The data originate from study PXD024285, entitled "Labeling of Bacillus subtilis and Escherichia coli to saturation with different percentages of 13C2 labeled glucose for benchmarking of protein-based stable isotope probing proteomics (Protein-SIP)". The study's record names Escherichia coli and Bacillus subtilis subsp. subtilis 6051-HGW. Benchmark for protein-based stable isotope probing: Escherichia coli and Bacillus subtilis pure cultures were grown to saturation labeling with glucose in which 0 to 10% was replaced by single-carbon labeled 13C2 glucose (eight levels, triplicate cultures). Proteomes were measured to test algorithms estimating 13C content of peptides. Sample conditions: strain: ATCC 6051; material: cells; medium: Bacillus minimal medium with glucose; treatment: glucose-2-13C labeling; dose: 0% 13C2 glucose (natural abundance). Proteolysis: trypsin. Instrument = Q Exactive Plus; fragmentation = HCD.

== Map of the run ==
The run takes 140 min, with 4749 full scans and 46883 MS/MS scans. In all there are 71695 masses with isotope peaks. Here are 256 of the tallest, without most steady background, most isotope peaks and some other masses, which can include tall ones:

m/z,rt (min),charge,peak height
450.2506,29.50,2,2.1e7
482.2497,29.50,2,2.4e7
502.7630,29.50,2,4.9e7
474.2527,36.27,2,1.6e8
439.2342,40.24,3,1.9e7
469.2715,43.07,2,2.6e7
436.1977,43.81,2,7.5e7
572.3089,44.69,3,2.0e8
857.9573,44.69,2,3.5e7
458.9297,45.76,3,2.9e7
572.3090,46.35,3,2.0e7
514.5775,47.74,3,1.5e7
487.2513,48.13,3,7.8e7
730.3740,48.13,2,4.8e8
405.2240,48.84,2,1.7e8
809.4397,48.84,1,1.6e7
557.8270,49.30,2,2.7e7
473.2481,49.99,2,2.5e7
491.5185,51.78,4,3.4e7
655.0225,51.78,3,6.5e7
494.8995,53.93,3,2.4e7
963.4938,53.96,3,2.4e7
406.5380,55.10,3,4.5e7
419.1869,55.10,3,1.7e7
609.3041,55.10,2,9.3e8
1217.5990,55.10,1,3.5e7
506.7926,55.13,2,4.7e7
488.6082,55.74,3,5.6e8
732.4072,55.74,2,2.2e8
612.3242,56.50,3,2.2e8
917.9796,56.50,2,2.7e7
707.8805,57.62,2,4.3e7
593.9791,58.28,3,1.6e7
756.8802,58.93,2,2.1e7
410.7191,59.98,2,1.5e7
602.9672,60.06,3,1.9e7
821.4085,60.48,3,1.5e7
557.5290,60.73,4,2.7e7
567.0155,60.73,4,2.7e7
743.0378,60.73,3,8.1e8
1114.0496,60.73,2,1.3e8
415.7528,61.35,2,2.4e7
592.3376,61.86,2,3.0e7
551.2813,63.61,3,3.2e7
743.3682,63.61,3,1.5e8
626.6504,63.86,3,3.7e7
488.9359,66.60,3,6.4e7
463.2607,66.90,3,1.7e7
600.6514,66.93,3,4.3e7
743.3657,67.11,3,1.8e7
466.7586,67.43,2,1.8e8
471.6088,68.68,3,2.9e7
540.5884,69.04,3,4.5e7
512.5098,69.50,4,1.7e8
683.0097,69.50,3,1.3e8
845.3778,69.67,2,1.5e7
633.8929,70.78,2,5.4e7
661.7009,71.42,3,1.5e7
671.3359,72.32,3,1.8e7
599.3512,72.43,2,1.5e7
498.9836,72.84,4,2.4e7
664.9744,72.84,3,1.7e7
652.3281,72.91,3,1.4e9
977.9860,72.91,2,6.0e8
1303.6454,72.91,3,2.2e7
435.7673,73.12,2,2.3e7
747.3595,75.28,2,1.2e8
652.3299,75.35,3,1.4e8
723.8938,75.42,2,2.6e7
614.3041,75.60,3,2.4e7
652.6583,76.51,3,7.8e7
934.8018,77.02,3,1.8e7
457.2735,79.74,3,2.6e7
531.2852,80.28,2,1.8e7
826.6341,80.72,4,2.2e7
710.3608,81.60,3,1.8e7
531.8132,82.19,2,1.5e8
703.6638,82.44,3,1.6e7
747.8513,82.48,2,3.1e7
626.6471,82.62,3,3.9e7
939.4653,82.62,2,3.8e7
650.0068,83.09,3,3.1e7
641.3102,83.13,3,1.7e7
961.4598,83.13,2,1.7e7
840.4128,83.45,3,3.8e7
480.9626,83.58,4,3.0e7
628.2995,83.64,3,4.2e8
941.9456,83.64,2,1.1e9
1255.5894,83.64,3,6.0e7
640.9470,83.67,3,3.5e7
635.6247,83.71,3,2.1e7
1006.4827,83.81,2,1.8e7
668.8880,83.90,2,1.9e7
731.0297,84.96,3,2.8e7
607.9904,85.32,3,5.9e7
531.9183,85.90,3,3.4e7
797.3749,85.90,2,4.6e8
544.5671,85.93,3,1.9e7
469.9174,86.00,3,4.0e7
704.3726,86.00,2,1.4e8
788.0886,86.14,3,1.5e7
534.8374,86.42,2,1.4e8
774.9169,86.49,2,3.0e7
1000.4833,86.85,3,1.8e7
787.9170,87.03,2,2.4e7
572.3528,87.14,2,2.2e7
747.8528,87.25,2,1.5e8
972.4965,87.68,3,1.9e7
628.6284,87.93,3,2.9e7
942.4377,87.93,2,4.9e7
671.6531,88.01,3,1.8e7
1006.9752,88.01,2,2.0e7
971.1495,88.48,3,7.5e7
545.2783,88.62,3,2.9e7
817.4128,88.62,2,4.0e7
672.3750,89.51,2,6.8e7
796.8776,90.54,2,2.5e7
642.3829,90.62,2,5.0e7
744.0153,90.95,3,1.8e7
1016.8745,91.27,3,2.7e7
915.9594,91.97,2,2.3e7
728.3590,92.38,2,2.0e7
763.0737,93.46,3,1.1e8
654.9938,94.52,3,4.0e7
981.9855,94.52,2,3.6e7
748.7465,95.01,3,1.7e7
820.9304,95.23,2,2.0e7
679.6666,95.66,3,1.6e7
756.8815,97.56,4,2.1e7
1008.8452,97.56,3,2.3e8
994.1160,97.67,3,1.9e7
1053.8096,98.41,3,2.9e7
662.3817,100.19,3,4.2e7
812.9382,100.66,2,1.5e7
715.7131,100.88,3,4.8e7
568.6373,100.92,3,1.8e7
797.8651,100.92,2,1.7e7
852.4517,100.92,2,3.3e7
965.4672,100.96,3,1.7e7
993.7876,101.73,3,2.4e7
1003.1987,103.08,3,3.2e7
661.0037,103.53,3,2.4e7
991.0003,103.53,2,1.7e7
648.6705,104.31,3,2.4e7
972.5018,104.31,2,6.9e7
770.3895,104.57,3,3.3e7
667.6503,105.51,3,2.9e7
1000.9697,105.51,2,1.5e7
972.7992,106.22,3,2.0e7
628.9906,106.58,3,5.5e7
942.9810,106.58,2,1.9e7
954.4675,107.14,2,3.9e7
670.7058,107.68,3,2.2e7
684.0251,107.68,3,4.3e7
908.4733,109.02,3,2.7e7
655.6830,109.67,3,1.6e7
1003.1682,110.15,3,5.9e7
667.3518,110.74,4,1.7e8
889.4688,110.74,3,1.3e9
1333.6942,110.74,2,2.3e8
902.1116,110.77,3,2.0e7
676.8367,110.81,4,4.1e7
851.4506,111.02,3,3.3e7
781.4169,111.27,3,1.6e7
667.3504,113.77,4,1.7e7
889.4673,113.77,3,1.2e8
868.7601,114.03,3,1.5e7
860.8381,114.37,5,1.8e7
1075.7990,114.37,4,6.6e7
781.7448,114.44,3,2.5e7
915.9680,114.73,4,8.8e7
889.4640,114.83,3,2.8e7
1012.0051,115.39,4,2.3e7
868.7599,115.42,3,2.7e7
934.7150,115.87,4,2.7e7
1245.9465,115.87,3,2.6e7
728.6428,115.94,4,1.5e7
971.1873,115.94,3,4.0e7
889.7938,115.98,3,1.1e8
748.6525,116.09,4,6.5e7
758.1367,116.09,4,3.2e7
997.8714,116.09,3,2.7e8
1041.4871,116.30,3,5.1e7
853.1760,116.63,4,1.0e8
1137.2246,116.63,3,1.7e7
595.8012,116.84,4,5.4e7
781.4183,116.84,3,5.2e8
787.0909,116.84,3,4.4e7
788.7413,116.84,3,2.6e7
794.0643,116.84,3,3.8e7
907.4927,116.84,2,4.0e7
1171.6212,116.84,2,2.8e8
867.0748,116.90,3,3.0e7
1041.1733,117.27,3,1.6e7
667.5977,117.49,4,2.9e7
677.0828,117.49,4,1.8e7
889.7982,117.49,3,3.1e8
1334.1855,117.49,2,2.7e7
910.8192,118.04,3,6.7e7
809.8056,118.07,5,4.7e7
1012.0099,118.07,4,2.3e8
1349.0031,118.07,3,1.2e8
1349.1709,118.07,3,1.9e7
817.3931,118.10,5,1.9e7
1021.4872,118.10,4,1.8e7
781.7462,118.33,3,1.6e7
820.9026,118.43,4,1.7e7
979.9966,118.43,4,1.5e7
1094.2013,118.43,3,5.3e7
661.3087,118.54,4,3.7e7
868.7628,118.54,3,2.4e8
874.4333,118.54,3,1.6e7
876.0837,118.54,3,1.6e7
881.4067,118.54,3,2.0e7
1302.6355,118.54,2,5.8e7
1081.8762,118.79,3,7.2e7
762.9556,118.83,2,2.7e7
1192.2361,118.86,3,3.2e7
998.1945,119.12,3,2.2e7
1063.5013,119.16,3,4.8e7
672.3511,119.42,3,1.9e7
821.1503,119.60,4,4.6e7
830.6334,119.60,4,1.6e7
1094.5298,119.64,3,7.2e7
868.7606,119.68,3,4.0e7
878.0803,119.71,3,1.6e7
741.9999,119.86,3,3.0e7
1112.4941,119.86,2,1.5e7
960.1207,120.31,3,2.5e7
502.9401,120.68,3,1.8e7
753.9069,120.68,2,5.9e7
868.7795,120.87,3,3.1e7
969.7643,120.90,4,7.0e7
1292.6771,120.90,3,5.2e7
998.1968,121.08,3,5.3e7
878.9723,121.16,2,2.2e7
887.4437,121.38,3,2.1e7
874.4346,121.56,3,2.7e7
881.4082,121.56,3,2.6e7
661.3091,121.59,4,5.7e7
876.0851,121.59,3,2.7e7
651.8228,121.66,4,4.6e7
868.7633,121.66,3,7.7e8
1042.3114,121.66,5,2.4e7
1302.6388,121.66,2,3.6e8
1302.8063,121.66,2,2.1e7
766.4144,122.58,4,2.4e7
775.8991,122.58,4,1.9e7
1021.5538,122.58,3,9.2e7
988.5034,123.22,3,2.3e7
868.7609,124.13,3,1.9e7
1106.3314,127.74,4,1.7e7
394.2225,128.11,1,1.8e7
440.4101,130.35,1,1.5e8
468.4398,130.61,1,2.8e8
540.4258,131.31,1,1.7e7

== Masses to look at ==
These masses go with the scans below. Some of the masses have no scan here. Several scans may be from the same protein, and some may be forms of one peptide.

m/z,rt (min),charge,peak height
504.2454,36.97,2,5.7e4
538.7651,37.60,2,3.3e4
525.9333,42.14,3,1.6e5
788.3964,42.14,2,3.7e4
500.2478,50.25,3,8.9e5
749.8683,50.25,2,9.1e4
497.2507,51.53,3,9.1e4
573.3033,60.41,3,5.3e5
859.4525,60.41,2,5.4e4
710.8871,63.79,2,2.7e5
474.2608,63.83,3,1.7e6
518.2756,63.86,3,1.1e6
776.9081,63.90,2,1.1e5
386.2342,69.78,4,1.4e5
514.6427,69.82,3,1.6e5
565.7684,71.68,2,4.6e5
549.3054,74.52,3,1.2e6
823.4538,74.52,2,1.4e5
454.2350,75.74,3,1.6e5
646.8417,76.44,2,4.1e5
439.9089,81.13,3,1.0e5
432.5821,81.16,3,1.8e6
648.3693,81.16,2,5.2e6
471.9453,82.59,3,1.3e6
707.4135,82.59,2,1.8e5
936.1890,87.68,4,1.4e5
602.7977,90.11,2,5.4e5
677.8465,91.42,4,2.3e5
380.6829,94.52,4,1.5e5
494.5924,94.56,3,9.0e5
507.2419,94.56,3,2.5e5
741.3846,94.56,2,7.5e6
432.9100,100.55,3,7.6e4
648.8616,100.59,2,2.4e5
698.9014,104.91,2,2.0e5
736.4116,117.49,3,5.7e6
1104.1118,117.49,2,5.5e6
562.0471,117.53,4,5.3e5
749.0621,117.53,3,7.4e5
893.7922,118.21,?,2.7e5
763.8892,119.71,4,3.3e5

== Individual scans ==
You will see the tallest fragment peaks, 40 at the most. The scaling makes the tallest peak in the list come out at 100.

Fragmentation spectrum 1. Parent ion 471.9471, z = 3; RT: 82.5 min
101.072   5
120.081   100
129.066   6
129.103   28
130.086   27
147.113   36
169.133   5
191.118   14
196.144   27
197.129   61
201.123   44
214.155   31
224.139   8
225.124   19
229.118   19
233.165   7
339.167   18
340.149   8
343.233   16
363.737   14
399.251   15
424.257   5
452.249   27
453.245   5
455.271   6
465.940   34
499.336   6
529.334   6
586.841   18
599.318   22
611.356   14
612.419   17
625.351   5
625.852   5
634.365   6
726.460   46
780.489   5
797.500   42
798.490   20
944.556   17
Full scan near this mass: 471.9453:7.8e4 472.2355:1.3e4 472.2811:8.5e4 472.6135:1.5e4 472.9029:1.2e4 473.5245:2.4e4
Proposed peptide: QLDLFANLRPVK
Estimated probability: 99%
Source protein: 3-isopropylmalate dehydrogenase (leuB, P05645)
Peak identities: 147.11 [y1] | 343.23 [y3] | 499.34 [y4] | 612.42 [y5] | 726.46 [y6] | 363.74 [y6++] | 797.50 [y7] | 399.25 [y7++] | 944.56 [y8] | 529.33 [y9++] | 586.84 [y10++] | 634.37 [b11++] | 129.10 [y1-H2O] | 130.09 [y1-NH3] | 224.14 [b2-H2O] | 225.12 [b2-NH3] | 339.17 [b3-H2O] | 340.15 [b3-NH3] | 452.25 [b4-H2O] | 599.32 [b5-H2O] | 625.35 [b11-H2O++] | 625.85 [b11-NH3++] | 101.07 [a1] | 214.16 [a2] | 465.94 [precursor-H2O+++] | 169.13 [int PV-CO] | 197.13 [int PV] | 201.12 [int LD-CO] | 229.12 [int LD] | 455.27 [int ANLR] | 120.08 [immonium F]

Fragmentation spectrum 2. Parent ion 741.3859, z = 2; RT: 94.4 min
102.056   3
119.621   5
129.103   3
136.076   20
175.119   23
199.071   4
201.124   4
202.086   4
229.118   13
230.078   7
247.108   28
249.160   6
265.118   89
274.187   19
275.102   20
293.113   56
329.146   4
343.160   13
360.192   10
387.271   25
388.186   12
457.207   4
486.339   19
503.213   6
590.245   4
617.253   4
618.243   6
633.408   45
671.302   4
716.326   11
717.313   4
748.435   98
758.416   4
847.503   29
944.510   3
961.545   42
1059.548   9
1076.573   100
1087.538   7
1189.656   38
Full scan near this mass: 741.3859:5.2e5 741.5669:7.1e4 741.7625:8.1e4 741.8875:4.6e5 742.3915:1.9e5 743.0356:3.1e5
Proposed peptide: EYIDNVDFVIVR
Estimated probability: 99%
Source protein: 3-isopropylmalate dehydrogenase (leuB, P05645)
Peak identities: 175.12 [y1] | 274.19 [y2] | 387.27 [y3] | 486.34 [y4] | 633.41 [y5] | 748.44 [y6] | 847.50 [y7] | 961.55 [y8] | 1076.57 [y9] | 1189.66 [y10] | 293.11 [b2] | 1059.55 [y9-NH3] | 275.10 [b2-H2O] | 388.19 [b3-H2O] | 503.21 [b4-H2O] | 617.25 [b5-H2O] | 618.24 [b5-NH3] | 716.33 [b6-H2O] | 717.31 [b6-NH3] | 102.06 [a1] | 265.12 [a2] | 201.12 [int ID-CO] | 229.12 [int ID] | 230.08 [int DN] | 329.15 [int DNV] | 343.16 [int IDN] | 136.08 [immonium Y]

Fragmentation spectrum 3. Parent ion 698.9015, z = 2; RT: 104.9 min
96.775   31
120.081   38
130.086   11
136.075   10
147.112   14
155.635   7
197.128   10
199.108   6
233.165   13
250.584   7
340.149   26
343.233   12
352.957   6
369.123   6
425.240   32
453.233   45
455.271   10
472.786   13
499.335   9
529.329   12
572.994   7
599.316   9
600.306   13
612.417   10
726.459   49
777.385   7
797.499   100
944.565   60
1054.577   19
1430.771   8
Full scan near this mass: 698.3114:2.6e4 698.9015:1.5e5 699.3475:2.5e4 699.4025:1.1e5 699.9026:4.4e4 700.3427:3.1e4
Against scan 1, this peptide measures about 17.03 Da lighter. Recurring here: that scan's y1, y3, y4, y5, y6, y7, y8 and y9++.
Proposed peptide: (-17.03)-QLDLFANLRPVK
Estimated probability: 99%
Source protein: 3-isopropylmalate dehydrogenase (leuB, P05645)
Peak identities: 147.11 [y1] | 343.23 [y3] | 499.34 [y4] | 612.42 [y5] | 726.46 [y6] | 797.50 [y7] | 944.57 [y8] | 472.79 [y8++] | 529.33 [y9++] | 340.15 [b3] | 453.23 [b4] | 600.31 [b5] | 130.09 [y1-NH3] | 197.13 [a2] | 425.24 [a4] | 455.27 [int ANLR] | 120.08 [immonium F]

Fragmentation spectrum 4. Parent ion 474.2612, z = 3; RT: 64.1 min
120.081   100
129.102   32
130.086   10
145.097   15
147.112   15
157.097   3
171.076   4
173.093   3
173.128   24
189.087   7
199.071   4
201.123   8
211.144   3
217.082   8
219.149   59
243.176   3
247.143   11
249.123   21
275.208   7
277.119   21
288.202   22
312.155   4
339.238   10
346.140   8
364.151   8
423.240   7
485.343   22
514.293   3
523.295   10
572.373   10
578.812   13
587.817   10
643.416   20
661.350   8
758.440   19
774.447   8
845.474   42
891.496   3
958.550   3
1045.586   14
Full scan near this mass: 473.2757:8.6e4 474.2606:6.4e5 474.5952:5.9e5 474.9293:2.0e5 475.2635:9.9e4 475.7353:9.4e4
Proposed peptide: VFESLSDASPLKK
Estimated probability: 99%
Source protein: 3-isopropylmalate dehydrogenase (leuB, P05645)
Peak identities: 147.11 [y1] | 275.21 [y2] | 485.34 [y4] | 243.18 [y4++] | 572.37 [y5] | 643.42 [y6] | 758.44 [y7] | 845.47 [y8] | 423.24 [y8++] | 958.55 [y9] | 1045.59 [y10] | 523.30 [y10++] | 587.82 [y11++] | 661.35 [y12++] | 247.14 [b2] | 129.10 [y1-H2O] | 130.09 [y1-NH3] | 514.29 [y10-H2O++] | 578.81 [y11-H2O++] | 219.15 [a2] | 173.13 [int SL-CO] | 189.09 [int ES-CO] | 199.07 [int ES-H2O] | 201.12 [int SL] | 211.14 [int PL] | 217.08 [int ES] | 249.12 [int FE-CO] | 277.12 [int FE] | 339.24 [int PLK] | 346.14 [int FES-H2O] | 364.15 [int FES] | 120.08 [immonium F]

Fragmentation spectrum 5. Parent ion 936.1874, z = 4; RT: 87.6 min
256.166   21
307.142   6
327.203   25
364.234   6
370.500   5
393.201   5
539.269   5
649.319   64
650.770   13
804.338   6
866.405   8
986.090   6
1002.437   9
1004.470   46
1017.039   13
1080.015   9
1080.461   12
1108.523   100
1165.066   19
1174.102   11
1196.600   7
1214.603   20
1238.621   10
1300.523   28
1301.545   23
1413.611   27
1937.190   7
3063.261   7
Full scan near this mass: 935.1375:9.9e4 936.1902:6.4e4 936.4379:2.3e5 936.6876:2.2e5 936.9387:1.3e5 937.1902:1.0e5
Proposed peptide: FNHEFEFEYGLIGGAAIDEHHNPLPEETVAAC(+57.02)K
Estimated probability: 90%
Source protein: 3-isopropylmalate dehydrogenase (leuB, P05645)
Peak identities: 307.14 [y2] | 1004.47 [y9] | 1214.60 [y11] | 866.41 [y15++] | 1080.02 [y20++] | 1108.52 [y21++] | 1165.07 [y22++] | 804.34 [b6] | 1080.46 [b8] | 1300.52 [b10] | 650.77 [b10++] | 1413.61 [b11] | 1196.60 [y11-H2O] | 256.17 [int AAI]

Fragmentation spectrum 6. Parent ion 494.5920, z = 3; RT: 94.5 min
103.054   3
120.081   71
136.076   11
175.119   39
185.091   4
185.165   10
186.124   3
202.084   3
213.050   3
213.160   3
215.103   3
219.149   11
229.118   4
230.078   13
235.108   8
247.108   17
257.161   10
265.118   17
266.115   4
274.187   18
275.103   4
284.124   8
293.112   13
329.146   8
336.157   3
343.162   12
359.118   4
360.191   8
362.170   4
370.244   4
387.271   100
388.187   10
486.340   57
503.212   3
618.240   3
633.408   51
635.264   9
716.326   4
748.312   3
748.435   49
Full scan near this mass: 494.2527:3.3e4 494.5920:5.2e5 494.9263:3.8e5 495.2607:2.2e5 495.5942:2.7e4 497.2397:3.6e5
The same neutral mass as scan 2, in a different charge state and at about the same time. Recurring here: that scan's b2, y1, y2, y3, y4, y5 and y6.
Proposed peptide: EYIDNVDFVIVR
Estimated probability: 99%
Source protein: 3-isopropylmalate dehydrogenase (leuB, P05645)
Peak identities: 175.12 [y1] | 274.19 [y2] | 387.27 [y3] | 486.34 [y4] | 633.41 [y5] | 748.44 [y6] | 293.11 [b2] | 635.26 [b5] | 257.16 [y2-NH3] | 370.24 [y3-NH3] | 275.10 [b2-H2O] | 388.19 [b3-H2O] | 503.21 [b4-H2O] | 618.24 [b5-NH3] | 716.33 [b6-H2O] | 265.12 [a2] | 185.17 [int VI-CO] | 202.08 [int DN-CO] | 213.16 [int VI] | 215.10 [int VD] | 229.12 [int ID] | 230.08 [int DN] | 329.15 [int DNV] | 343.16 [int IDN] | 362.17 [int VDF] | 120.08 [immonium F] | 136.08 [immonium Y]

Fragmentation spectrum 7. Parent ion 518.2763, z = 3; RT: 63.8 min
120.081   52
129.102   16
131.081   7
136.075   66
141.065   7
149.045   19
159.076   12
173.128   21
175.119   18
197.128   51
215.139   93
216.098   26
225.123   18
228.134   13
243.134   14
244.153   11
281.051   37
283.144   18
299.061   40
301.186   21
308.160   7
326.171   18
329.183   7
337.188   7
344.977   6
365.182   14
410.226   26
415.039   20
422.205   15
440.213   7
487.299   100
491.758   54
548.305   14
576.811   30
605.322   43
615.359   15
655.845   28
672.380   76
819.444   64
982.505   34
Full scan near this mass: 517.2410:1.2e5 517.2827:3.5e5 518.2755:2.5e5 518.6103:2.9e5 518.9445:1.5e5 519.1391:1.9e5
Proposed peptide: ELTGGLYFGQPSKR
Estimated probability: 99%
Source protein: 3-isopropylmalate dehydrogenase (leuB, P05645)
Peak identities: 175.12 [y1] | 487.30 [y4] | 244.15 [y4++] | 615.36 [y5] | 672.38 [y6] | 819.44 [y7] | 410.23 [y7++] | 982.51 [y8] | 491.76 [y8++] | 548.31 [y9++] | 576.81 [y10++] | 605.32 [y11++] | 655.85 [y12++] | 243.13 [b2] | 225.12 [b2-H2O] | 326.17 [b3-H2O] | 440.21 [b5-H2O] | 215.14 [a2] | 131.08 [int TG-CO] | 141.07 [int TG-H2O] | 159.08 [int TG] | 216.10 [int TGG] | 228.13 [int GGL] | 329.18 [int LTGG] | 120.08 [immonium F] | 136.08 [immonium Y]

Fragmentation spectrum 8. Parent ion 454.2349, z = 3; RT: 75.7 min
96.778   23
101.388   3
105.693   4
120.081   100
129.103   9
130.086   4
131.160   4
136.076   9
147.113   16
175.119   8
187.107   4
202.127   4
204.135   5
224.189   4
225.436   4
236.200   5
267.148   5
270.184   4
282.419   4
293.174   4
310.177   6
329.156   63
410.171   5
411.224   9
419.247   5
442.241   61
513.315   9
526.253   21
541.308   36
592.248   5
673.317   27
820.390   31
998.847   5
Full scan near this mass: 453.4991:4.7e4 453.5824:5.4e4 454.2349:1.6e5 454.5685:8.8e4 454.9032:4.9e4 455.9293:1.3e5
Proposed peptide: RGDLVFFDTYK
Estimated probability: 99%
Source protein: Peptidoglycan DL-endopeptidase CwlO (cwlO, P40767)
Peak identities: 147.11 [y1] | 310.18 [y2] | 411.22 [y3] | 526.25 [y4] | 673.32 [y5] | 820.39 [y6] | 329.16 [b3] | 442.24 [b4] | 541.31 [b5] | 129.10 [y1-H2O] | 130.09 [y1-NH3] | 513.32 [a5] | 410.17 [int FFD] | 120.08 [immonium F] | 136.08 [immonium Y]

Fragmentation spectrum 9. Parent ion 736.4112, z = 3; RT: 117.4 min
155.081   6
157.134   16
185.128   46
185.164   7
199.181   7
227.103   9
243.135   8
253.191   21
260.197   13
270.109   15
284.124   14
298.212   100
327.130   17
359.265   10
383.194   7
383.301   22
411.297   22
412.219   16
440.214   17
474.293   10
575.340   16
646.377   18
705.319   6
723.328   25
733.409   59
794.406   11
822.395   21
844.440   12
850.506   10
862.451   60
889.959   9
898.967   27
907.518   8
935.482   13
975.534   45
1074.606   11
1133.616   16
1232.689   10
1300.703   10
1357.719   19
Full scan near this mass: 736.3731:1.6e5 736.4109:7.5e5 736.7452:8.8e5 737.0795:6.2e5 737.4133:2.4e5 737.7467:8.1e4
Proposed peptide: IALLPGDGIGPEVLESATDVLK
Estimated probability: 99%
Source protein: 3-isopropylmalate dehydrogenase (leuB, P05645)
Peak identities: 260.20 [y2] | 359.27 [y3] | 474.29 [y4] | 575.34 [y5] | 646.38 [y6] | 733.41 [y7] | 862.45 [y8] | 975.53 [y9] | 1074.61 [y10] | 1300.70 [y12] | 1357.72 [y13] | 898.97 [y18++] | 185.13 [b2] | 298.21 [b3] | 411.30 [b4] | 850.51 [b9] | 907.52 [b10] | 1133.62 [b12] | 1232.69 [b13] | 844.44 [y8-H2O] | 889.96 [y18-H2O++] | 157.13 [a2] | 383.30 [a4] | 155.08 [int PG] | 227.10 [int PE] | 243.14 [int LE] | 270.11 [int PGD] | 284.12 [int GPE] | 327.13 [int PGDG] | 383.19 [int LPGD] | 440.21 [int PGDGI]

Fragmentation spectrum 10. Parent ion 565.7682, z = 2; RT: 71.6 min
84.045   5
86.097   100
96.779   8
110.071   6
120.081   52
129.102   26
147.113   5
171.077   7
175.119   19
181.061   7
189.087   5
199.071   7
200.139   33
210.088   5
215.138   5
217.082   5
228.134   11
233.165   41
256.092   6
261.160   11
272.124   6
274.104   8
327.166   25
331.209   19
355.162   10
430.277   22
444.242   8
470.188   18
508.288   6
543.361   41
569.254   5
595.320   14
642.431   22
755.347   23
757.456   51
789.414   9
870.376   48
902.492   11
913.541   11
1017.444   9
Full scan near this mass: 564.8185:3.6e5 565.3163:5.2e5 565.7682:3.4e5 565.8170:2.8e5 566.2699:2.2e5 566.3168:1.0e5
Proposed peptide: IFDC(+57.02)SSFVR
Estimated probability: 99%
Source protein: Peptidoglycan DL-endopeptidase CwlO (cwlO, P40767)
Peak identities: 175.12 [y1] | 508.29 [y4] | 595.32 [y5] | 755.35 [y6] | 870.38 [y7] | 1017.44 [y8] | 261.16 [b2] | 233.17 [a2] | 86.10 [immonium L/I] | 120.08 [immonium F]
Probably mixed in: ESGVDVIVGVR (2+), giving 217.08 [b2] | 274.10 [b3] | 331.21 [y3] | 430.28 [y4] | 543.36 [y5] | 642.43 [y6] | 757.46 [y7] | 913.54 [y9]

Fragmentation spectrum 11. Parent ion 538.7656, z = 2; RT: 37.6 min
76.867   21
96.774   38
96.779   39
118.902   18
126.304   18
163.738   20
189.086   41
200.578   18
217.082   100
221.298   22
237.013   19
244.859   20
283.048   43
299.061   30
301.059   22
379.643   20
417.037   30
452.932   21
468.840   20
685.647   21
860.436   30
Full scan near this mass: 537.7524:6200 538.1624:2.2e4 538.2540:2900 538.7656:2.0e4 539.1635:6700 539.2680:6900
Proposed peptide: SEASELANQK
Estimated probability: 60%
Source protein: Peptidoglycan DL-endopeptidase CwlO (cwlO, P40767), if the peptide is right
Peak identities: 860.44 [y8] | 217.08 [b2] | 189.09 [a2]

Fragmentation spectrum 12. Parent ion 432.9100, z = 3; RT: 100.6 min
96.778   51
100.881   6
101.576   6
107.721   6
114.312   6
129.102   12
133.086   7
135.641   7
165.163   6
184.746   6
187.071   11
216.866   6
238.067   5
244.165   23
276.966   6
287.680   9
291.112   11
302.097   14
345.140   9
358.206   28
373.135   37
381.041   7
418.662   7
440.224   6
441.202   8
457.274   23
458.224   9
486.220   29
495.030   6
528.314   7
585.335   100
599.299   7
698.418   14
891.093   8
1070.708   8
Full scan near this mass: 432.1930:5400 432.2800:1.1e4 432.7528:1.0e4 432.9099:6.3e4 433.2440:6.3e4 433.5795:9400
Proposed peptide: N(+0.98)ADAILLGAVGGPK
Estimated probability: 98%
Source protein: 3-isopropylmalate dehydrogenase (leuB, P05645)
Peak identities: 244.17 [y2] | 358.21 [y4] | 457.27 [y5] | 528.31 [y6] | 585.34 [y7] | 698.42 [y8] | 187.07 [b2] | 302.10 [b3] | 373.14 [b4] | 486.22 [b5] | 599.30 [b6] | 129.10 [y1-H2O] | 345.14 [a4] | 458.22 [a5]

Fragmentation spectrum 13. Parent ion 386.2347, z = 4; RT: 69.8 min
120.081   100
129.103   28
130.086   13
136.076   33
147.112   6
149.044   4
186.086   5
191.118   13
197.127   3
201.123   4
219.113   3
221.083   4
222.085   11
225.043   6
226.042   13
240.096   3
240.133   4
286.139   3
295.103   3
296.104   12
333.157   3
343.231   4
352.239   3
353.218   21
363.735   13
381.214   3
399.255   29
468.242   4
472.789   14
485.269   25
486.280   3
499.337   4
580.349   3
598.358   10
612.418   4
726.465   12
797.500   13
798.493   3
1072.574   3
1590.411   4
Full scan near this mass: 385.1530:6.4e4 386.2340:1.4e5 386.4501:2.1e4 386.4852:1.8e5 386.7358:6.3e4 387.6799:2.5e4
Relative to scan 1, the neutral mass is about 128.09 Da heavier. Recurring here: scan 1's y1, y3, y4, y5, y6, y6++, y7 and y7++.
Proposed peptide: KQLDLFANLRPVK
Estimated probability: 99%
Source protein: 3-isopropylmalate dehydrogenase (leuB, P05645)
Peak identities: 147.11 [y1] | 343.23 [y3] | 499.34 [y4] | 612.42 [y5] | 726.47 [y6] | 363.74 [y6++] | 797.50 [y7] | 399.26 [y7++] | 472.79 [y8++] | 353.22 [y9+++] | 485.27 [b4] | 598.36 [b5] | 129.10 [y1-H2O] | 130.09 [y1-NH3] | 240.13 [b2-NH3] | 120.08 [b2-H2O++] | 352.24 [b3-H2O] | 468.24 [b4-NH3] | 580.35 [b5-H2O] | 186.09 [int AN] | 191.12 [int FA-CO] | 197.13 [int PV] | 219.11 [int FA] | 333.16 [int FAN]

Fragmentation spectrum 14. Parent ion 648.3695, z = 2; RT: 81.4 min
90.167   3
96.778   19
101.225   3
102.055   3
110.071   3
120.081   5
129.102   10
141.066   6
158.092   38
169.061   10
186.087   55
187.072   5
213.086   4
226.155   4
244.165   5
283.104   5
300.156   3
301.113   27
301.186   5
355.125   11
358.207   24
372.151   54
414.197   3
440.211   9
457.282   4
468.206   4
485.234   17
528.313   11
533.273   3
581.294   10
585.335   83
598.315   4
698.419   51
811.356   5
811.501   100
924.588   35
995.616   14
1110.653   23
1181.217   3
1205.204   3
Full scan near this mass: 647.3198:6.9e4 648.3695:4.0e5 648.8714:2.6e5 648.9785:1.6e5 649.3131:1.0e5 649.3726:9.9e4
Relative to scan 12, this peptide measures about 0.98 Da lighter. The peaks in common include scan 12's y2, y4, y6, y7 and y8. Shifted by that mass: scan 12's b2 to 186.09, b3 to 301.11, b4 to 372.15, b5 to 485.23, b6 to 598.32.
Proposed peptide: NADAILLGAVGGPK
Estimated probability: 99%
Source protein: 3-isopropylmalate dehydrogenase (leuB, P05645)
Peak identities: 244.17 [y2] | 301.19 [y3] | 358.21 [y4] | 528.31 [y6] | 585.34 [y7] | 698.42 [y8] | 811.50 [y9] | 924.59 [y10] | 995.62 [y11] | 1110.65 [y12] | 186.09 [b2] | 301.11 [b3] | 372.15 [b4] | 485.23 [b5] | 598.32 [b6] | 129.10 [y1-H2O] | 226.16 [y2-H2O] | 169.06 [b2-NH3] | 283.10 [b3-H2O] | 355.13 [b4-NH3] | 468.21 [b5-NH3] | 581.29 [b6-NH3] | 158.09 [a2] | 187.07 [int AD] | 300.16 [int DAI]

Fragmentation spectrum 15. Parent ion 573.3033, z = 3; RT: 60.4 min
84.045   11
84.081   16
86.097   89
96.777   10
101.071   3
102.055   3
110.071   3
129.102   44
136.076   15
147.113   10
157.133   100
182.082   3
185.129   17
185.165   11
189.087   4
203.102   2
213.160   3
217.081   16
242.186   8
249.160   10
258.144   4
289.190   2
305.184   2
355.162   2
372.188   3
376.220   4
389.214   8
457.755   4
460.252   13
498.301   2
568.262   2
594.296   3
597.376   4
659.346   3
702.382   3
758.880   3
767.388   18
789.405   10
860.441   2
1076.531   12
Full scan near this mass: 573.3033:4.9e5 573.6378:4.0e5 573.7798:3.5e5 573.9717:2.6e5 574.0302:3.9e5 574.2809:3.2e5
Proposed peptide: AISELKSEASELANQK
Estimated probability: 99%
Source protein: Peptidoglycan DL-endopeptidase CwlO (cwlO, P40767)
Peak identities: 147.11 [y1] | 389.21 [y3] | 460.25 [y4] | 702.38 [y6] | 789.41 [y7] | 860.44 [y8] | 1076.53 [y10] | 659.35 [y12++] | 767.39 [y14++] | 185.13 [b2] | 129.10 [y1-H2O] | 258.14 [y2-NH3] | 372.19 [y3-NH3] | 594.30 [y11-NH3++] | 758.88 [y14-NH3++] | 157.13 [a2] | 189.09 [int SE-CO] | 217.08 [int SE] | 242.19 [int LK] | 84.05 [immonium E-H2O] | 84.08 [immonium K-NH3] | 86.10 [immonium L/I] | 101.07 [immonium Q] | 102.06 [immonium E]

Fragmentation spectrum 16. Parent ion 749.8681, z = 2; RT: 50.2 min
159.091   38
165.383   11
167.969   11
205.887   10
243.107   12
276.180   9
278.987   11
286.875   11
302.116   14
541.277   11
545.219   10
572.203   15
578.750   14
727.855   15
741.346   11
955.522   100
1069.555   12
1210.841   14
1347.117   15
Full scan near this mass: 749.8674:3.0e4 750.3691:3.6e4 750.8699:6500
Proposed peptide: WDQNPSELRPEK
Estimated probability: 90%
Source protein: 3-isopropylmalate dehydrogenase (leuB, P05645)
Peak identities: 955.52 [y8] | 1069.56 [y9] | 302.12 [b2] | 741.35 [precursor-NH3++] | 243.11 [int QN] | 159.09 [immonium W]

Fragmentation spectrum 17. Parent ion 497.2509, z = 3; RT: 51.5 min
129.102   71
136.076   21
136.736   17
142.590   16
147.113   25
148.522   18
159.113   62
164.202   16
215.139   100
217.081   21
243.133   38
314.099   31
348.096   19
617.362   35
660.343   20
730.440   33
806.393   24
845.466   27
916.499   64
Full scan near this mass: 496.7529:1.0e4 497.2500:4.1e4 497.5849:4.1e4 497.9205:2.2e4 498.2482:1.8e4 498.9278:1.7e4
Proposed peptide: LEDSEADLNDKLK
Estimated probability: 99%
Source protein: Peptidoglycan DL-endopeptidase CwlO (cwlO, P40767)
Peak identities: 147.11 [y1] | 617.36 [y5] | 730.44 [y6] | 845.47 [y7] | 916.50 [y8] | 243.13 [b2] | 129.10 [y1-H2O] | 215.14 [a2] | 217.08 [int SE]

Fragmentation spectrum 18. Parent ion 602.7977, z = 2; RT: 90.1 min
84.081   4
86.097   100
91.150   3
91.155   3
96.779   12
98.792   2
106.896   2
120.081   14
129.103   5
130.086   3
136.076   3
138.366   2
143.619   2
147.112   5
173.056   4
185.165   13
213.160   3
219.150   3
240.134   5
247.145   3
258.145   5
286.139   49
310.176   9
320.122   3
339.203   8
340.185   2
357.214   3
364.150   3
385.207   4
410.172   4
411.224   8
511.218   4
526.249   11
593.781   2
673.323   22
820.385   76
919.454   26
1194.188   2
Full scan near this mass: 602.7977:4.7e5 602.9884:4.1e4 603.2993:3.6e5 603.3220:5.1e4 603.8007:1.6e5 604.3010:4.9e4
Relative to scan 8, this peptide measures about 156.10 Da lighter. Shared peaks include scan 8's y1, y2, y3, y4, y5 and y6. Shifted by that mass: that scan's b3 to 173.06 (b2 here), b4 to 286.14 (b3 here), b5 to 385.21 (b4 here).
Proposed peptide: GDLVFFDTYK
Estimated probability: 99%
Source protein: Peptidoglycan DL-endopeptidase CwlO (cwlO, P40767)
Peak identities: 147.11 [y1] | 310.18 [y2] | 411.22 [y3] | 526.25 [y4] | 673.32 [y5] | 820.39 [y6] | 919.45 [y7] | 173.06 [b2] | 286.14 [b3] | 385.21 [b4] | 129.10 [y1-H2O] | 130.09 [y1-NH3] | 258.15 [a3] | 357.21 [a4] | 185.17 [int LV-CO] | 213.16 [int LV] | 219.15 [int VF-CO] | 247.15 [int VF] | 364.15 [int FDT] | 410.17 [int FFD] | 511.22 [int FFDT] | 84.08 [immonium K-NH3] | 86.10 [immonium L/I] | 120.08 [immonium F] | 136.08 [immonium Y]

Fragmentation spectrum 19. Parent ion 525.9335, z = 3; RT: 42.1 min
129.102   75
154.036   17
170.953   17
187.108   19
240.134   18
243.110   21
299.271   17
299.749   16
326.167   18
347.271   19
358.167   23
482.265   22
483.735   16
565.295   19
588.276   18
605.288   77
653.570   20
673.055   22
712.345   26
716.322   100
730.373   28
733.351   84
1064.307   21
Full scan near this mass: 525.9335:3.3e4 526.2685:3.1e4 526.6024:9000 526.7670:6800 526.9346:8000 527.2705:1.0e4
Proposed peptide: EKELTELQENQSK
Estimated probability: 90%
Source protein: Peptidoglycan DL-endopeptidase CwlO (cwlO, P40767)
Peak identities: 605.29 [y5] | 733.35 [y6] | 730.37 [b6] | 129.10 [y1-H2O] | 716.32 [y6-NH3] | 358.17 [y6-H2O++] | 240.13 [b2-H2O] | 482.27 [b4-H2O] | 712.35 [b6-H2O] | 243.11 [int NQ]

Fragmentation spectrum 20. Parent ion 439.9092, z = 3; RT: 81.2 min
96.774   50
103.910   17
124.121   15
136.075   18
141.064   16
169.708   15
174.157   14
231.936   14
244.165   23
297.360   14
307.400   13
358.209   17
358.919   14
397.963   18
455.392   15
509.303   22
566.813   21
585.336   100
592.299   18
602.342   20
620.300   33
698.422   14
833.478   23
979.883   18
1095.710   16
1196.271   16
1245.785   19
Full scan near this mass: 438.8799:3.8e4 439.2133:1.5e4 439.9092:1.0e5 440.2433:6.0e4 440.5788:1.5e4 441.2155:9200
Proposed peptide: no reliable match

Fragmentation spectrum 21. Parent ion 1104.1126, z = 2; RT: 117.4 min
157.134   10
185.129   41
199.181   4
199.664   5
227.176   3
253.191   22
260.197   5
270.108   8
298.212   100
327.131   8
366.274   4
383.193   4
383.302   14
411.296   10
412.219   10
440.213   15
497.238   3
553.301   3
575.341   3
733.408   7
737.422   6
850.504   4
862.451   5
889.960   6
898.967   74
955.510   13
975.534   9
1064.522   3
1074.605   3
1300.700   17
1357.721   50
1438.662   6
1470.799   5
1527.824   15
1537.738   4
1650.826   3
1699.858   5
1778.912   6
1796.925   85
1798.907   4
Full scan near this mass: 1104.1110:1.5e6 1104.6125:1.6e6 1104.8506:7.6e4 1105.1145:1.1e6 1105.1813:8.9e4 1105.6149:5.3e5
Same neutral mass as scan 9, in a different charge state and at about the same time. Shared peaks include that scan's y5, y7, y8, y9, y10, y12, y13 and y18++.
Proposed peptide: IALLPGDGIGPEVLESATDVLK
Estimated probability: 99%
Source protein: 3-isopropylmalate dehydrogenase (leuB, P05645)
Peak identities: 260.20 [y2] | 575.34 [y5] | 733.41 [y7] | 862.45 [y8] | 975.53 [y9] | 1074.61 [y10] | 1300.70 [y12] | 1357.72 [y13] | 1470.80 [y14] | 1527.82 [y15] | 1796.93 [y18] | 898.97 [y18++] | 955.51 [y19++] | 185.13 [b2] | 298.21 [b3] | 411.30 [b4] | 737.42 [b8] | 850.50 [b9] | 1778.91 [y18-H2O] | 889.96 [y18-H2O++] | 157.13 [a2] | 383.30 [a4] | 199.18 [int LL-CO] | 227.18 [int LL] | 270.11 [int PGD] | 327.13 [int PGDG] | 383.19 [int LPGD] | 440.21 [int PGDGI] | 497.24 [int PGDGIG]

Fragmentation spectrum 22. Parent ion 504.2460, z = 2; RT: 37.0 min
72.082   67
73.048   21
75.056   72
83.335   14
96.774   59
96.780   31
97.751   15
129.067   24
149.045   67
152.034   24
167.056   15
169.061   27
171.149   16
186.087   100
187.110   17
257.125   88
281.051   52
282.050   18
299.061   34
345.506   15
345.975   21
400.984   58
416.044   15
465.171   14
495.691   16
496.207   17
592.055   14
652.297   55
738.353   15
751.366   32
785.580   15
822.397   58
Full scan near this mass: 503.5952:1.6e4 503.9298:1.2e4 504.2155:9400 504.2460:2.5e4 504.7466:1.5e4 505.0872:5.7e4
Proposed peptide: GQAVSASEMK
Estimated probability: 90%
Source protein: Peptidoglycan DL-endopeptidase CwlO (cwlO, P40767)
Peak identities: 652.30 [y6] | 751.37 [y7] | 822.40 [y8] | 186.09 [b2] | 257.13 [b3] | 169.06 [b2-NH3] | 72.08 [immonium V]

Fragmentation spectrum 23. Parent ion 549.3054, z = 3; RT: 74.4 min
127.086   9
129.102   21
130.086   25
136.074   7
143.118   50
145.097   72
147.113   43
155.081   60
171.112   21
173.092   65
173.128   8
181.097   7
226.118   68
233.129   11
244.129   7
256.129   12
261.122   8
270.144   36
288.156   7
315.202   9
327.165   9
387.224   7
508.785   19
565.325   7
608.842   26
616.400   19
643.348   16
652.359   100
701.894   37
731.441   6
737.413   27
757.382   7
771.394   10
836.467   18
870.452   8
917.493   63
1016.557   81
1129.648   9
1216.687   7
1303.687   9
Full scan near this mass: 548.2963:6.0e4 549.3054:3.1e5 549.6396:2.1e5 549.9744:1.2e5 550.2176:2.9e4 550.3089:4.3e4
Proposed peptide: ATAVSSIVDADKDLIK
Estimated probability: 99%
Source protein: Peptidoglycan DL-endopeptidase CwlO (cwlO, P40767)
Peak identities: 147.11 [y1] | 616.40 [y5] | 917.49 [y8] | 1016.56 [y9] | 508.79 [y9++] | 1129.65 [y10] | 565.33 [y10++] | 1216.69 [y11] | 608.84 [y11++] | 652.36 [y12++] | 701.89 [y13++] | 737.41 [y14++] | 173.09 [b2] | 244.13 [b3] | 129.10 [y1-H2O] | 130.09 [y1-NH3] | 643.35 [y12-H2O++] | 155.08 [b2-H2O] | 226.12 [b3-H2O] | 145.10 [a2] | 143.12 [int AV-CO] | 171.11 [int AV] | 270.14 [int SSI-H2O] | 288.16 [int SSI] | 387.22 [int VSSI]

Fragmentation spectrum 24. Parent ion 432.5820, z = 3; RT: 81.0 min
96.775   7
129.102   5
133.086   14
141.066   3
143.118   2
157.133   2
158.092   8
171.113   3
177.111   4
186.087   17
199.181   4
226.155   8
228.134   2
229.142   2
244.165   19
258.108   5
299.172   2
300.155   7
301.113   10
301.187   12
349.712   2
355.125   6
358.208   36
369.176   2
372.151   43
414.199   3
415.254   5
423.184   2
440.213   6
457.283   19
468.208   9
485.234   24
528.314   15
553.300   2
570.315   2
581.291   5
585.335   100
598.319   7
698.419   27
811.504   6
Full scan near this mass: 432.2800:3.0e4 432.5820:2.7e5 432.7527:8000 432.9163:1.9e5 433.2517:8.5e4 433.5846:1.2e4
The same neutral mass as scan 14, in a different charge state and at about the same time. Recurring here: scan 14's b6, y2, y3, y4, y6, y7, y8 and y9.
Proposed peptide: NADAILLGAVGGPK
Estimated probability: 99%
Source protein: 3-isopropylmalate dehydrogenase (leuB, P05645)
Peak identities: 244.17 [y2] | 301.19 [y3] | 358.21 [y4] | 229.14 [y5++] | 528.31 [y6] | 585.34 [y7] | 698.42 [y8] | 349.71 [y8++] | 811.50 [y9] | 186.09 [b2] | 301.11 [b3] | 372.15 [b4] | 485.23 [b5] | 598.32 [b6] | 129.10 [y1-H2O] | 226.16 [y2-H2O] | 355.13 [b4-NH3] | 468.21 [b5-NH3] | 581.29 [b6-NH3] | 158.09 [a2] | 143.12 [int LG-CO] | 171.11 [int LG] | 228.13 [int GAV] | 258.11 [int ADA] | 300.16 [int DAI]

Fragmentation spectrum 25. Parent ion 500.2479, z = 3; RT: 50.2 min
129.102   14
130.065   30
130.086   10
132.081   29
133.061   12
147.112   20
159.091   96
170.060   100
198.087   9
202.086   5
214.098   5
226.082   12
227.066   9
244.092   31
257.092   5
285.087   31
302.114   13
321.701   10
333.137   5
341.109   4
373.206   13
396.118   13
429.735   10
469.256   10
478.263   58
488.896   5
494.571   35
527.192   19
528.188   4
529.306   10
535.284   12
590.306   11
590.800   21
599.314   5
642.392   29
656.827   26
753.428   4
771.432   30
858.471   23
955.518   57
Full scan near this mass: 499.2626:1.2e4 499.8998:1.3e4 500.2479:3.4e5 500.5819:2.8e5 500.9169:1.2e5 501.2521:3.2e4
Proposed peptide: WDQNPSELRPEK
Estimated probability: 99%
Source protein: 3-isopropylmalate dehydrogenase (leuB, P05645)
Peak identities: 147.11 [y1] | 373.21 [y3] | 529.31 [y4] | 642.39 [y5] | 321.70 [y5++] | 771.43 [y6] | 858.47 [y7] | 429.74 [y7++] | 955.52 [y8] | 478.26 [y8++] | 535.28 [y9++] | 599.31 [y10++] | 656.83 [y11++] | 302.11 [b2] | 129.10 [y1-H2O] | 130.09 [y1-NH3] | 753.43 [y6-H2O] | 469.26 [y8-H2O++] | 590.31 [y10-H2O++] | 590.80 [y10-NH3++] | 527.19 [b4-NH3] | 494.57 [precursor-NH3+++] | 244.09 [int DQ] | 159.09 [immonium W]

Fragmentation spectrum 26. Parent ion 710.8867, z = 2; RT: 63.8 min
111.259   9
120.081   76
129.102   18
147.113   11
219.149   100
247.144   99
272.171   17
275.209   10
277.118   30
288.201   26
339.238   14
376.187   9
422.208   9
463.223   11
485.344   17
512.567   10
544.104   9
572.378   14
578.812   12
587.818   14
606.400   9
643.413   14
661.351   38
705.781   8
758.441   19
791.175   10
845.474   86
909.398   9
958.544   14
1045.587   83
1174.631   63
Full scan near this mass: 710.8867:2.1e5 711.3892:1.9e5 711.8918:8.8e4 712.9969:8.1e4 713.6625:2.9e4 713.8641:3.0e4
The same neutral mass as scan 4, in a different charge state and at about the same time. The peaks in common include scan 4's y4, y5, y6, y7, y8, y10, y11++ and y12++.
Proposed peptide: VFESLSDASPLKK
Estimated probability: 99%
Source protein: 3-isopropylmalate dehydrogenase (leuB, P05645)
Peak identities: 147.11 [y1] | 275.21 [y2] | 485.34 [y4] | 572.38 [y5] | 643.41 [y6] | 758.44 [y7] | 845.47 [y8] | 1045.59 [y10] | 1174.63 [y11] | 587.82 [y11++] | 661.35 [y12++] | 247.14 [b2] | 376.19 [b3] | 463.22 [b4] | 129.10 [y1-H2O] | 578.81 [y11-H2O++] | 219.15 [a2] | 277.12 [int FE] | 339.24 [int PLK] | 120.08 [immonium F]

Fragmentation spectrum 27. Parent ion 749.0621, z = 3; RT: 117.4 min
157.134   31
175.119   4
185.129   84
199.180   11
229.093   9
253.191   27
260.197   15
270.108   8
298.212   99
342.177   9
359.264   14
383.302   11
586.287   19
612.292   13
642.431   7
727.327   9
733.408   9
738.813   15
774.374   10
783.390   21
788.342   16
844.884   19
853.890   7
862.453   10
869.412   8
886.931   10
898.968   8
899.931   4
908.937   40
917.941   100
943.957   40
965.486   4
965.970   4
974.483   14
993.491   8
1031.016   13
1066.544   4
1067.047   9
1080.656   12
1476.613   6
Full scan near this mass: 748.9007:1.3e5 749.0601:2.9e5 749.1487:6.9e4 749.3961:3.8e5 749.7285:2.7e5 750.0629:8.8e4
Proposed peptide: IALLPGDGIGPEVLESATDVLK with a potassium ion in place of a proton (+37.956 Da) (unlocalised)
Estimated probability: 40%
Source protein: 3-isopropylmalate dehydrogenase (leuB, P05645), if the peptide is right
Peak identities: 260.20 [y2] | 359.26 [y3] | 733.41 [y7] | 862.45 [y8] | 783.39 [y15++] | 869.41 [y17++] | 917.94 [y18++] | 974.48 [y19++] | 1031.02 [y20++] | 1066.54 [y21++] | 185.13 [b2] | 298.21 [b3] | 612.29 [y11-H2O++] | 908.94 [y18-H2O++] | 965.49 [y19-H2O++] | 965.97 [y19-NH3++] | 157.13 [a2] | 270.11 [int PGD] | 1067.05 [y21++ M+1]

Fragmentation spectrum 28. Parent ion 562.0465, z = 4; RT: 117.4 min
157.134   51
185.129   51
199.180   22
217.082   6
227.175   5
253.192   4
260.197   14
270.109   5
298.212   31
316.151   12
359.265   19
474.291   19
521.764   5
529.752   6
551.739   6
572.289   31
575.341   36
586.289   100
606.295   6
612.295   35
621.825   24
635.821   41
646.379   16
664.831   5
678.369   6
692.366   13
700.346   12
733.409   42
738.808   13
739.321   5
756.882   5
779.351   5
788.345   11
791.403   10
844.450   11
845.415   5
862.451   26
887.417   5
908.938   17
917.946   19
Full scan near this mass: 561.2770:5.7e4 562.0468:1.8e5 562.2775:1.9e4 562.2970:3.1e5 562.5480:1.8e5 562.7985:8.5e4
Proposed peptide: IALLPGDGIGPEVLESATDVLK plus a potassium ion in place of a proton (+37.956 Da), site not determined
Estimated probability: 40%
Source protein: 3-isopropylmalate dehydrogenase (leuB, P05645), if the peptide is right
Peak identities: 260.20 [y2] | 359.27 [y3] | 474.29 [y4] | 575.34 [y5] | 646.38 [y6] | 733.41 [y7] | 862.45 [y8] | 917.95 [y18++] | 185.13 [b2] | 298.21 [b3] | 612.30 [y11-H2O++] | 908.94 [y18-H2O++] | 157.13 [a2] | 199.18 [int LL-CO] | 217.08 [int ES] | 227.18 [int LL] | 270.11 [int PGD] | 316.15 [int TDV]

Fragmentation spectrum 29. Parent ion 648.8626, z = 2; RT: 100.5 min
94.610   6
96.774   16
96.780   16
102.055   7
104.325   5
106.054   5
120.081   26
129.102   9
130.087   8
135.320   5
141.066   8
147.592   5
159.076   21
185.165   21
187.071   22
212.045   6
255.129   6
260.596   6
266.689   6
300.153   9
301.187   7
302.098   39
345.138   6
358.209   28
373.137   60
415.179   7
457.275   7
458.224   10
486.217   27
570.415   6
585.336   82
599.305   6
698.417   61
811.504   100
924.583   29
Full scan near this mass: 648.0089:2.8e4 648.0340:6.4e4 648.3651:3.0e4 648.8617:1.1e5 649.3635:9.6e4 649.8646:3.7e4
The same neutral mass as scan 12, at another charge and at about the same time. Recurring here: that scan's b3, b4, b5, b6, y4, y5, y7 and y8.
Proposed peptide: N(+0.98)ADAILLGAVGGPK
Estimated probability: 98%
Source protein: 3-isopropylmalate dehydrogenase (leuB, P05645)
Peak identities: 301.19 [y3] | 358.21 [y4] | 457.28 [y5] | 585.34 [y7] | 698.42 [y8] | 811.50 [y9] | 924.58 [y10] | 187.07 [b2] | 302.10 [b3] | 373.14 [b4] | 486.22 [b5] | 599.31 [b6] | 129.10 [y1-H2O] | 130.09 [y1-NH3] | 159.08 [a2] | 345.14 [a4] | 458.22 [a5] | 300.15 [int DAI]

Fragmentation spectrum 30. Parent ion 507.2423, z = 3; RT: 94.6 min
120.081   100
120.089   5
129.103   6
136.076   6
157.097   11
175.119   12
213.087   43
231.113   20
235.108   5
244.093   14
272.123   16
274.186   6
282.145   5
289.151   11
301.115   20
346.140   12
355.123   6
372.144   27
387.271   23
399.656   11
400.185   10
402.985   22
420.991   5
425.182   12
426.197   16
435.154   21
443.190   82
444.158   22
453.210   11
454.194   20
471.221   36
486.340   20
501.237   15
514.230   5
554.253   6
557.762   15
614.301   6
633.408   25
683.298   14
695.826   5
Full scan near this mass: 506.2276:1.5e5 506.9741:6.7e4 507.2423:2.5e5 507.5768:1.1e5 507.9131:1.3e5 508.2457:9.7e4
Compared with scan 2, this peptide measures about 37.95 Da heavier. The peaks in common include scan 2's y1, y2, y3, y4 and y5.
Proposed peptide: EYIDNVDFVIVR with a calcium ion in place of two protons (+37.947 Da); the site is not settled
Estimated probability: 90%
Source protein: 3-isopropylmalate dehydrogenase (leuB, P05645)
Peak identities: 175.12 [y1] | 274.19 [y2] | 387.27 [y3] | 486.34 [y4] | 633.41 [y5] | 557.76 [y9++] | 614.30 [y10++] | 695.83 [y11++] | 501.24 [precursor-H2O+++] | 120.08 [immonium F] | 136.08 [immonium Y]

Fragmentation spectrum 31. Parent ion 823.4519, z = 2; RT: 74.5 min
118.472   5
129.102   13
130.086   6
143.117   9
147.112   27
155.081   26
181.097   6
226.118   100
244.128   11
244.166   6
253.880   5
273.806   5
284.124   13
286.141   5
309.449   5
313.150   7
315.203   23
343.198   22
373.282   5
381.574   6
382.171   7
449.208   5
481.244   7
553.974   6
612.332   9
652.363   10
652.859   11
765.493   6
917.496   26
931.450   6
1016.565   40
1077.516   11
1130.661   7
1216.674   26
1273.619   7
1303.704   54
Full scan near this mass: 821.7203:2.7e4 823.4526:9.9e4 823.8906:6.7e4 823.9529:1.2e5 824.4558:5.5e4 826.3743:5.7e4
Same neutral mass as scan 23, at another charge and at about the same time. Recurring here: scan 23's b3, y1, y8, y9, y11 and y12++.
Proposed peptide: ATAVSSIVDADKDLIK
Estimated probability: 90%
Source protein: Peptidoglycan DL-endopeptidase CwlO (cwlO, P40767)
Peak identities: 147.11 [y1] | 373.28 [y3] | 917.50 [y8] | 1016.57 [y9] | 1216.67 [y11] | 1303.70 [y12] | 652.36 [y12++] | 244.13 [b3] | 343.20 [b4] | 1273.62 [b13] | 129.10 [y1-H2O] | 130.09 [y1-NH3] | 155.08 [b2-H2O] | 226.12 [b3-H2O] | 612.33 [b7-H2O] | 315.20 [a4] | 286.14 [int VDA] | 652.86 [y12++ M+1]

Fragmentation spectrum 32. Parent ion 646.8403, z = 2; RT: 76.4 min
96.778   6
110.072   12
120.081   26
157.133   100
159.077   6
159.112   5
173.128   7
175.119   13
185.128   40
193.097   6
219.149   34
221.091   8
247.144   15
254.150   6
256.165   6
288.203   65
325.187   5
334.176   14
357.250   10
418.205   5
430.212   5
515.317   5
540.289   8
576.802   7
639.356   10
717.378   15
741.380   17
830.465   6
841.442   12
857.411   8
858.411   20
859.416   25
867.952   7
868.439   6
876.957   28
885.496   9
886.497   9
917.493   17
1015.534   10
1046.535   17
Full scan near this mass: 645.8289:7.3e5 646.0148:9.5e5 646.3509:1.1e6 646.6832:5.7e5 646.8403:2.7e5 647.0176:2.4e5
Relative to scan 26, this peptide measures about 128.09 Da lighter. The peaks in common include that scan's b2. Moved by the same mass: that scan's y4 to 357.25 (y3 here), y6 to 515.32 (y5 here), y8 to 717.38 (y7 here), y10 to 917.49 (y9 here), y11 to 1046.54 (y10 here).
Proposed peptide: VFESLSDASPLK
Estimated probability: 99%
Source protein: 3-isopropylmalate dehydrogenase (leuB, P05645)
Peak identities: 357.25 [y3] | 515.32 [y5] | 717.38 [y7] | 830.47 [y8] | 917.49 [y9] | 1046.54 [y10] | 247.14 [b2] | 219.15 [a2] | 120.08 [immonium F]
Probably mixed in: AIASITLDHEFVVHDIR (3+), giving 175.12 [y1] | 185.13 [b2] | 256.17 [b3] | 288.20 [y2] | 540.29 [y4] | 639.36 [y5] | 885.50 [y7]

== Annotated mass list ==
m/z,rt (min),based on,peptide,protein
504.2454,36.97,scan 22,GQAVSASEMK,cwlO
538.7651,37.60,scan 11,SEASELANQK (uncertain),"cwlO, if the peptide is right"
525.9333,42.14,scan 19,EKELTELQENQSK,cwlO
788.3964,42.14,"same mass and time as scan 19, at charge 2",EKELTELQENQSK,cwlO
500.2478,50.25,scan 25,WDQNPSELRPEK,leuB
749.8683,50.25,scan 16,WDQNPSELRPEK,leuB
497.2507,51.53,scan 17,LEDSEADLNDKLK,cwlO
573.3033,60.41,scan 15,AISELKSEASELANQK,cwlO
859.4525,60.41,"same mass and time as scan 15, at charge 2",AISELKSEASELANQK,cwlO
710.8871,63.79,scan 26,VFESLSDASPLKK,leuB
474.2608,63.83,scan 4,VFESLSDASPLKK,leuB
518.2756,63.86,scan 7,ELTGGLYFGQPSKR,leuB
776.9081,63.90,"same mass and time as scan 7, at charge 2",ELTGGLYFGQPSKR,leuB
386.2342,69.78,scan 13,KQLDLFANLRPVK,leuB
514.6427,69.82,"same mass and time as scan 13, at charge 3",KQLDLFANLRPVK,leuB
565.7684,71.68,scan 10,IFDC(+57.02)SSFVR,cwlO
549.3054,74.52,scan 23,ATAVSSIVDADKDLIK,cwlO
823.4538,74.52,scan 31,ATAVSSIVDADKDLIK,cwlO
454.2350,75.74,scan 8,RGDLVFFDTYK,cwlO
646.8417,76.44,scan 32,VFESLSDASPLK,leuB
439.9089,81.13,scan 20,no label,-
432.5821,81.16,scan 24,NADAILLGAVGGPK,leuB
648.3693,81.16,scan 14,NADAILLGAVGGPK,leuB
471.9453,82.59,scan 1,QLDLFANLRPVK,leuB
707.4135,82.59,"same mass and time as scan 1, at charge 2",QLDLFANLRPVK,leuB
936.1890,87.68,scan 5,FNHEFEFEYGLIGGAAIDEHHNPLPEETVAAC(+57.02)K,leuB
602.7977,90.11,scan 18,GDLVFFDTYK,cwlO
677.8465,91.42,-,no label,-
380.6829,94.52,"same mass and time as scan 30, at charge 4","EYIDNVDFVIVR and a calcium ion in place of two protons (+37.947 Da), position not fixed by the fragments",leuB
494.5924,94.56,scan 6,EYIDNVDFVIVR,leuB
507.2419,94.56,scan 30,EYIDNVDFVIVR + a calcium ion in place of two protons (+37.947 Da) (site open),leuB
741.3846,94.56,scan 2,EYIDNVDFVIVR,leuB
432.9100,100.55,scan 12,N(+0.98)ADAILLGAVGGPK,leuB
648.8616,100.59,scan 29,N(+0.98)ADAILLGAVGGPK,leuB
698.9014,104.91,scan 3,(-17.03)-QLDLFANLRPVK,leuB
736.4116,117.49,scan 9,IALLPGDGIGPEVLESATDVLK,leuB
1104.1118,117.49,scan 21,IALLPGDGIGPEVLESATDVLK,leuB
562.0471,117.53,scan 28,"IALLPGDGIGPEVLESATDVLK plus a potassium ion in place of a proton (+37.956 Da), site not determined (only a guess)","leuB, if the peptide is right"
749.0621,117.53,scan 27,IALLPGDGIGPEVLESATDVLK + a potassium ion in place of a proton (+37.956 Da) (site open) (only a guess),"leuB, if the peptide is right"
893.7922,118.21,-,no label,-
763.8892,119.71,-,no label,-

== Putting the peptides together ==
- Scans 1, 2, 3, 4, 5, 6, 7, 9, 12, 13, 14, 16, 21, 24, 25, 26, 29, 30 and 32: 10 peptides of 3-isopropylmalate dehydrogenase (leuB, P05645). These scans cover residues 5-26, 32-90 and 97-148 of its 365 residues. Scans 27 and 28 may belong here too.
- Scans 8, 10, 15, 17, 18, 19, 22, 23 and 31: 8 peptides of Peptidoglycan DL-endopeptidase CwlO (cwlO, P40767). These scans cover residues 55-67, 154-169, 178-190, 230-245, 374-382 and 407-427 of its 473 residues. Scan 11 may belong here too.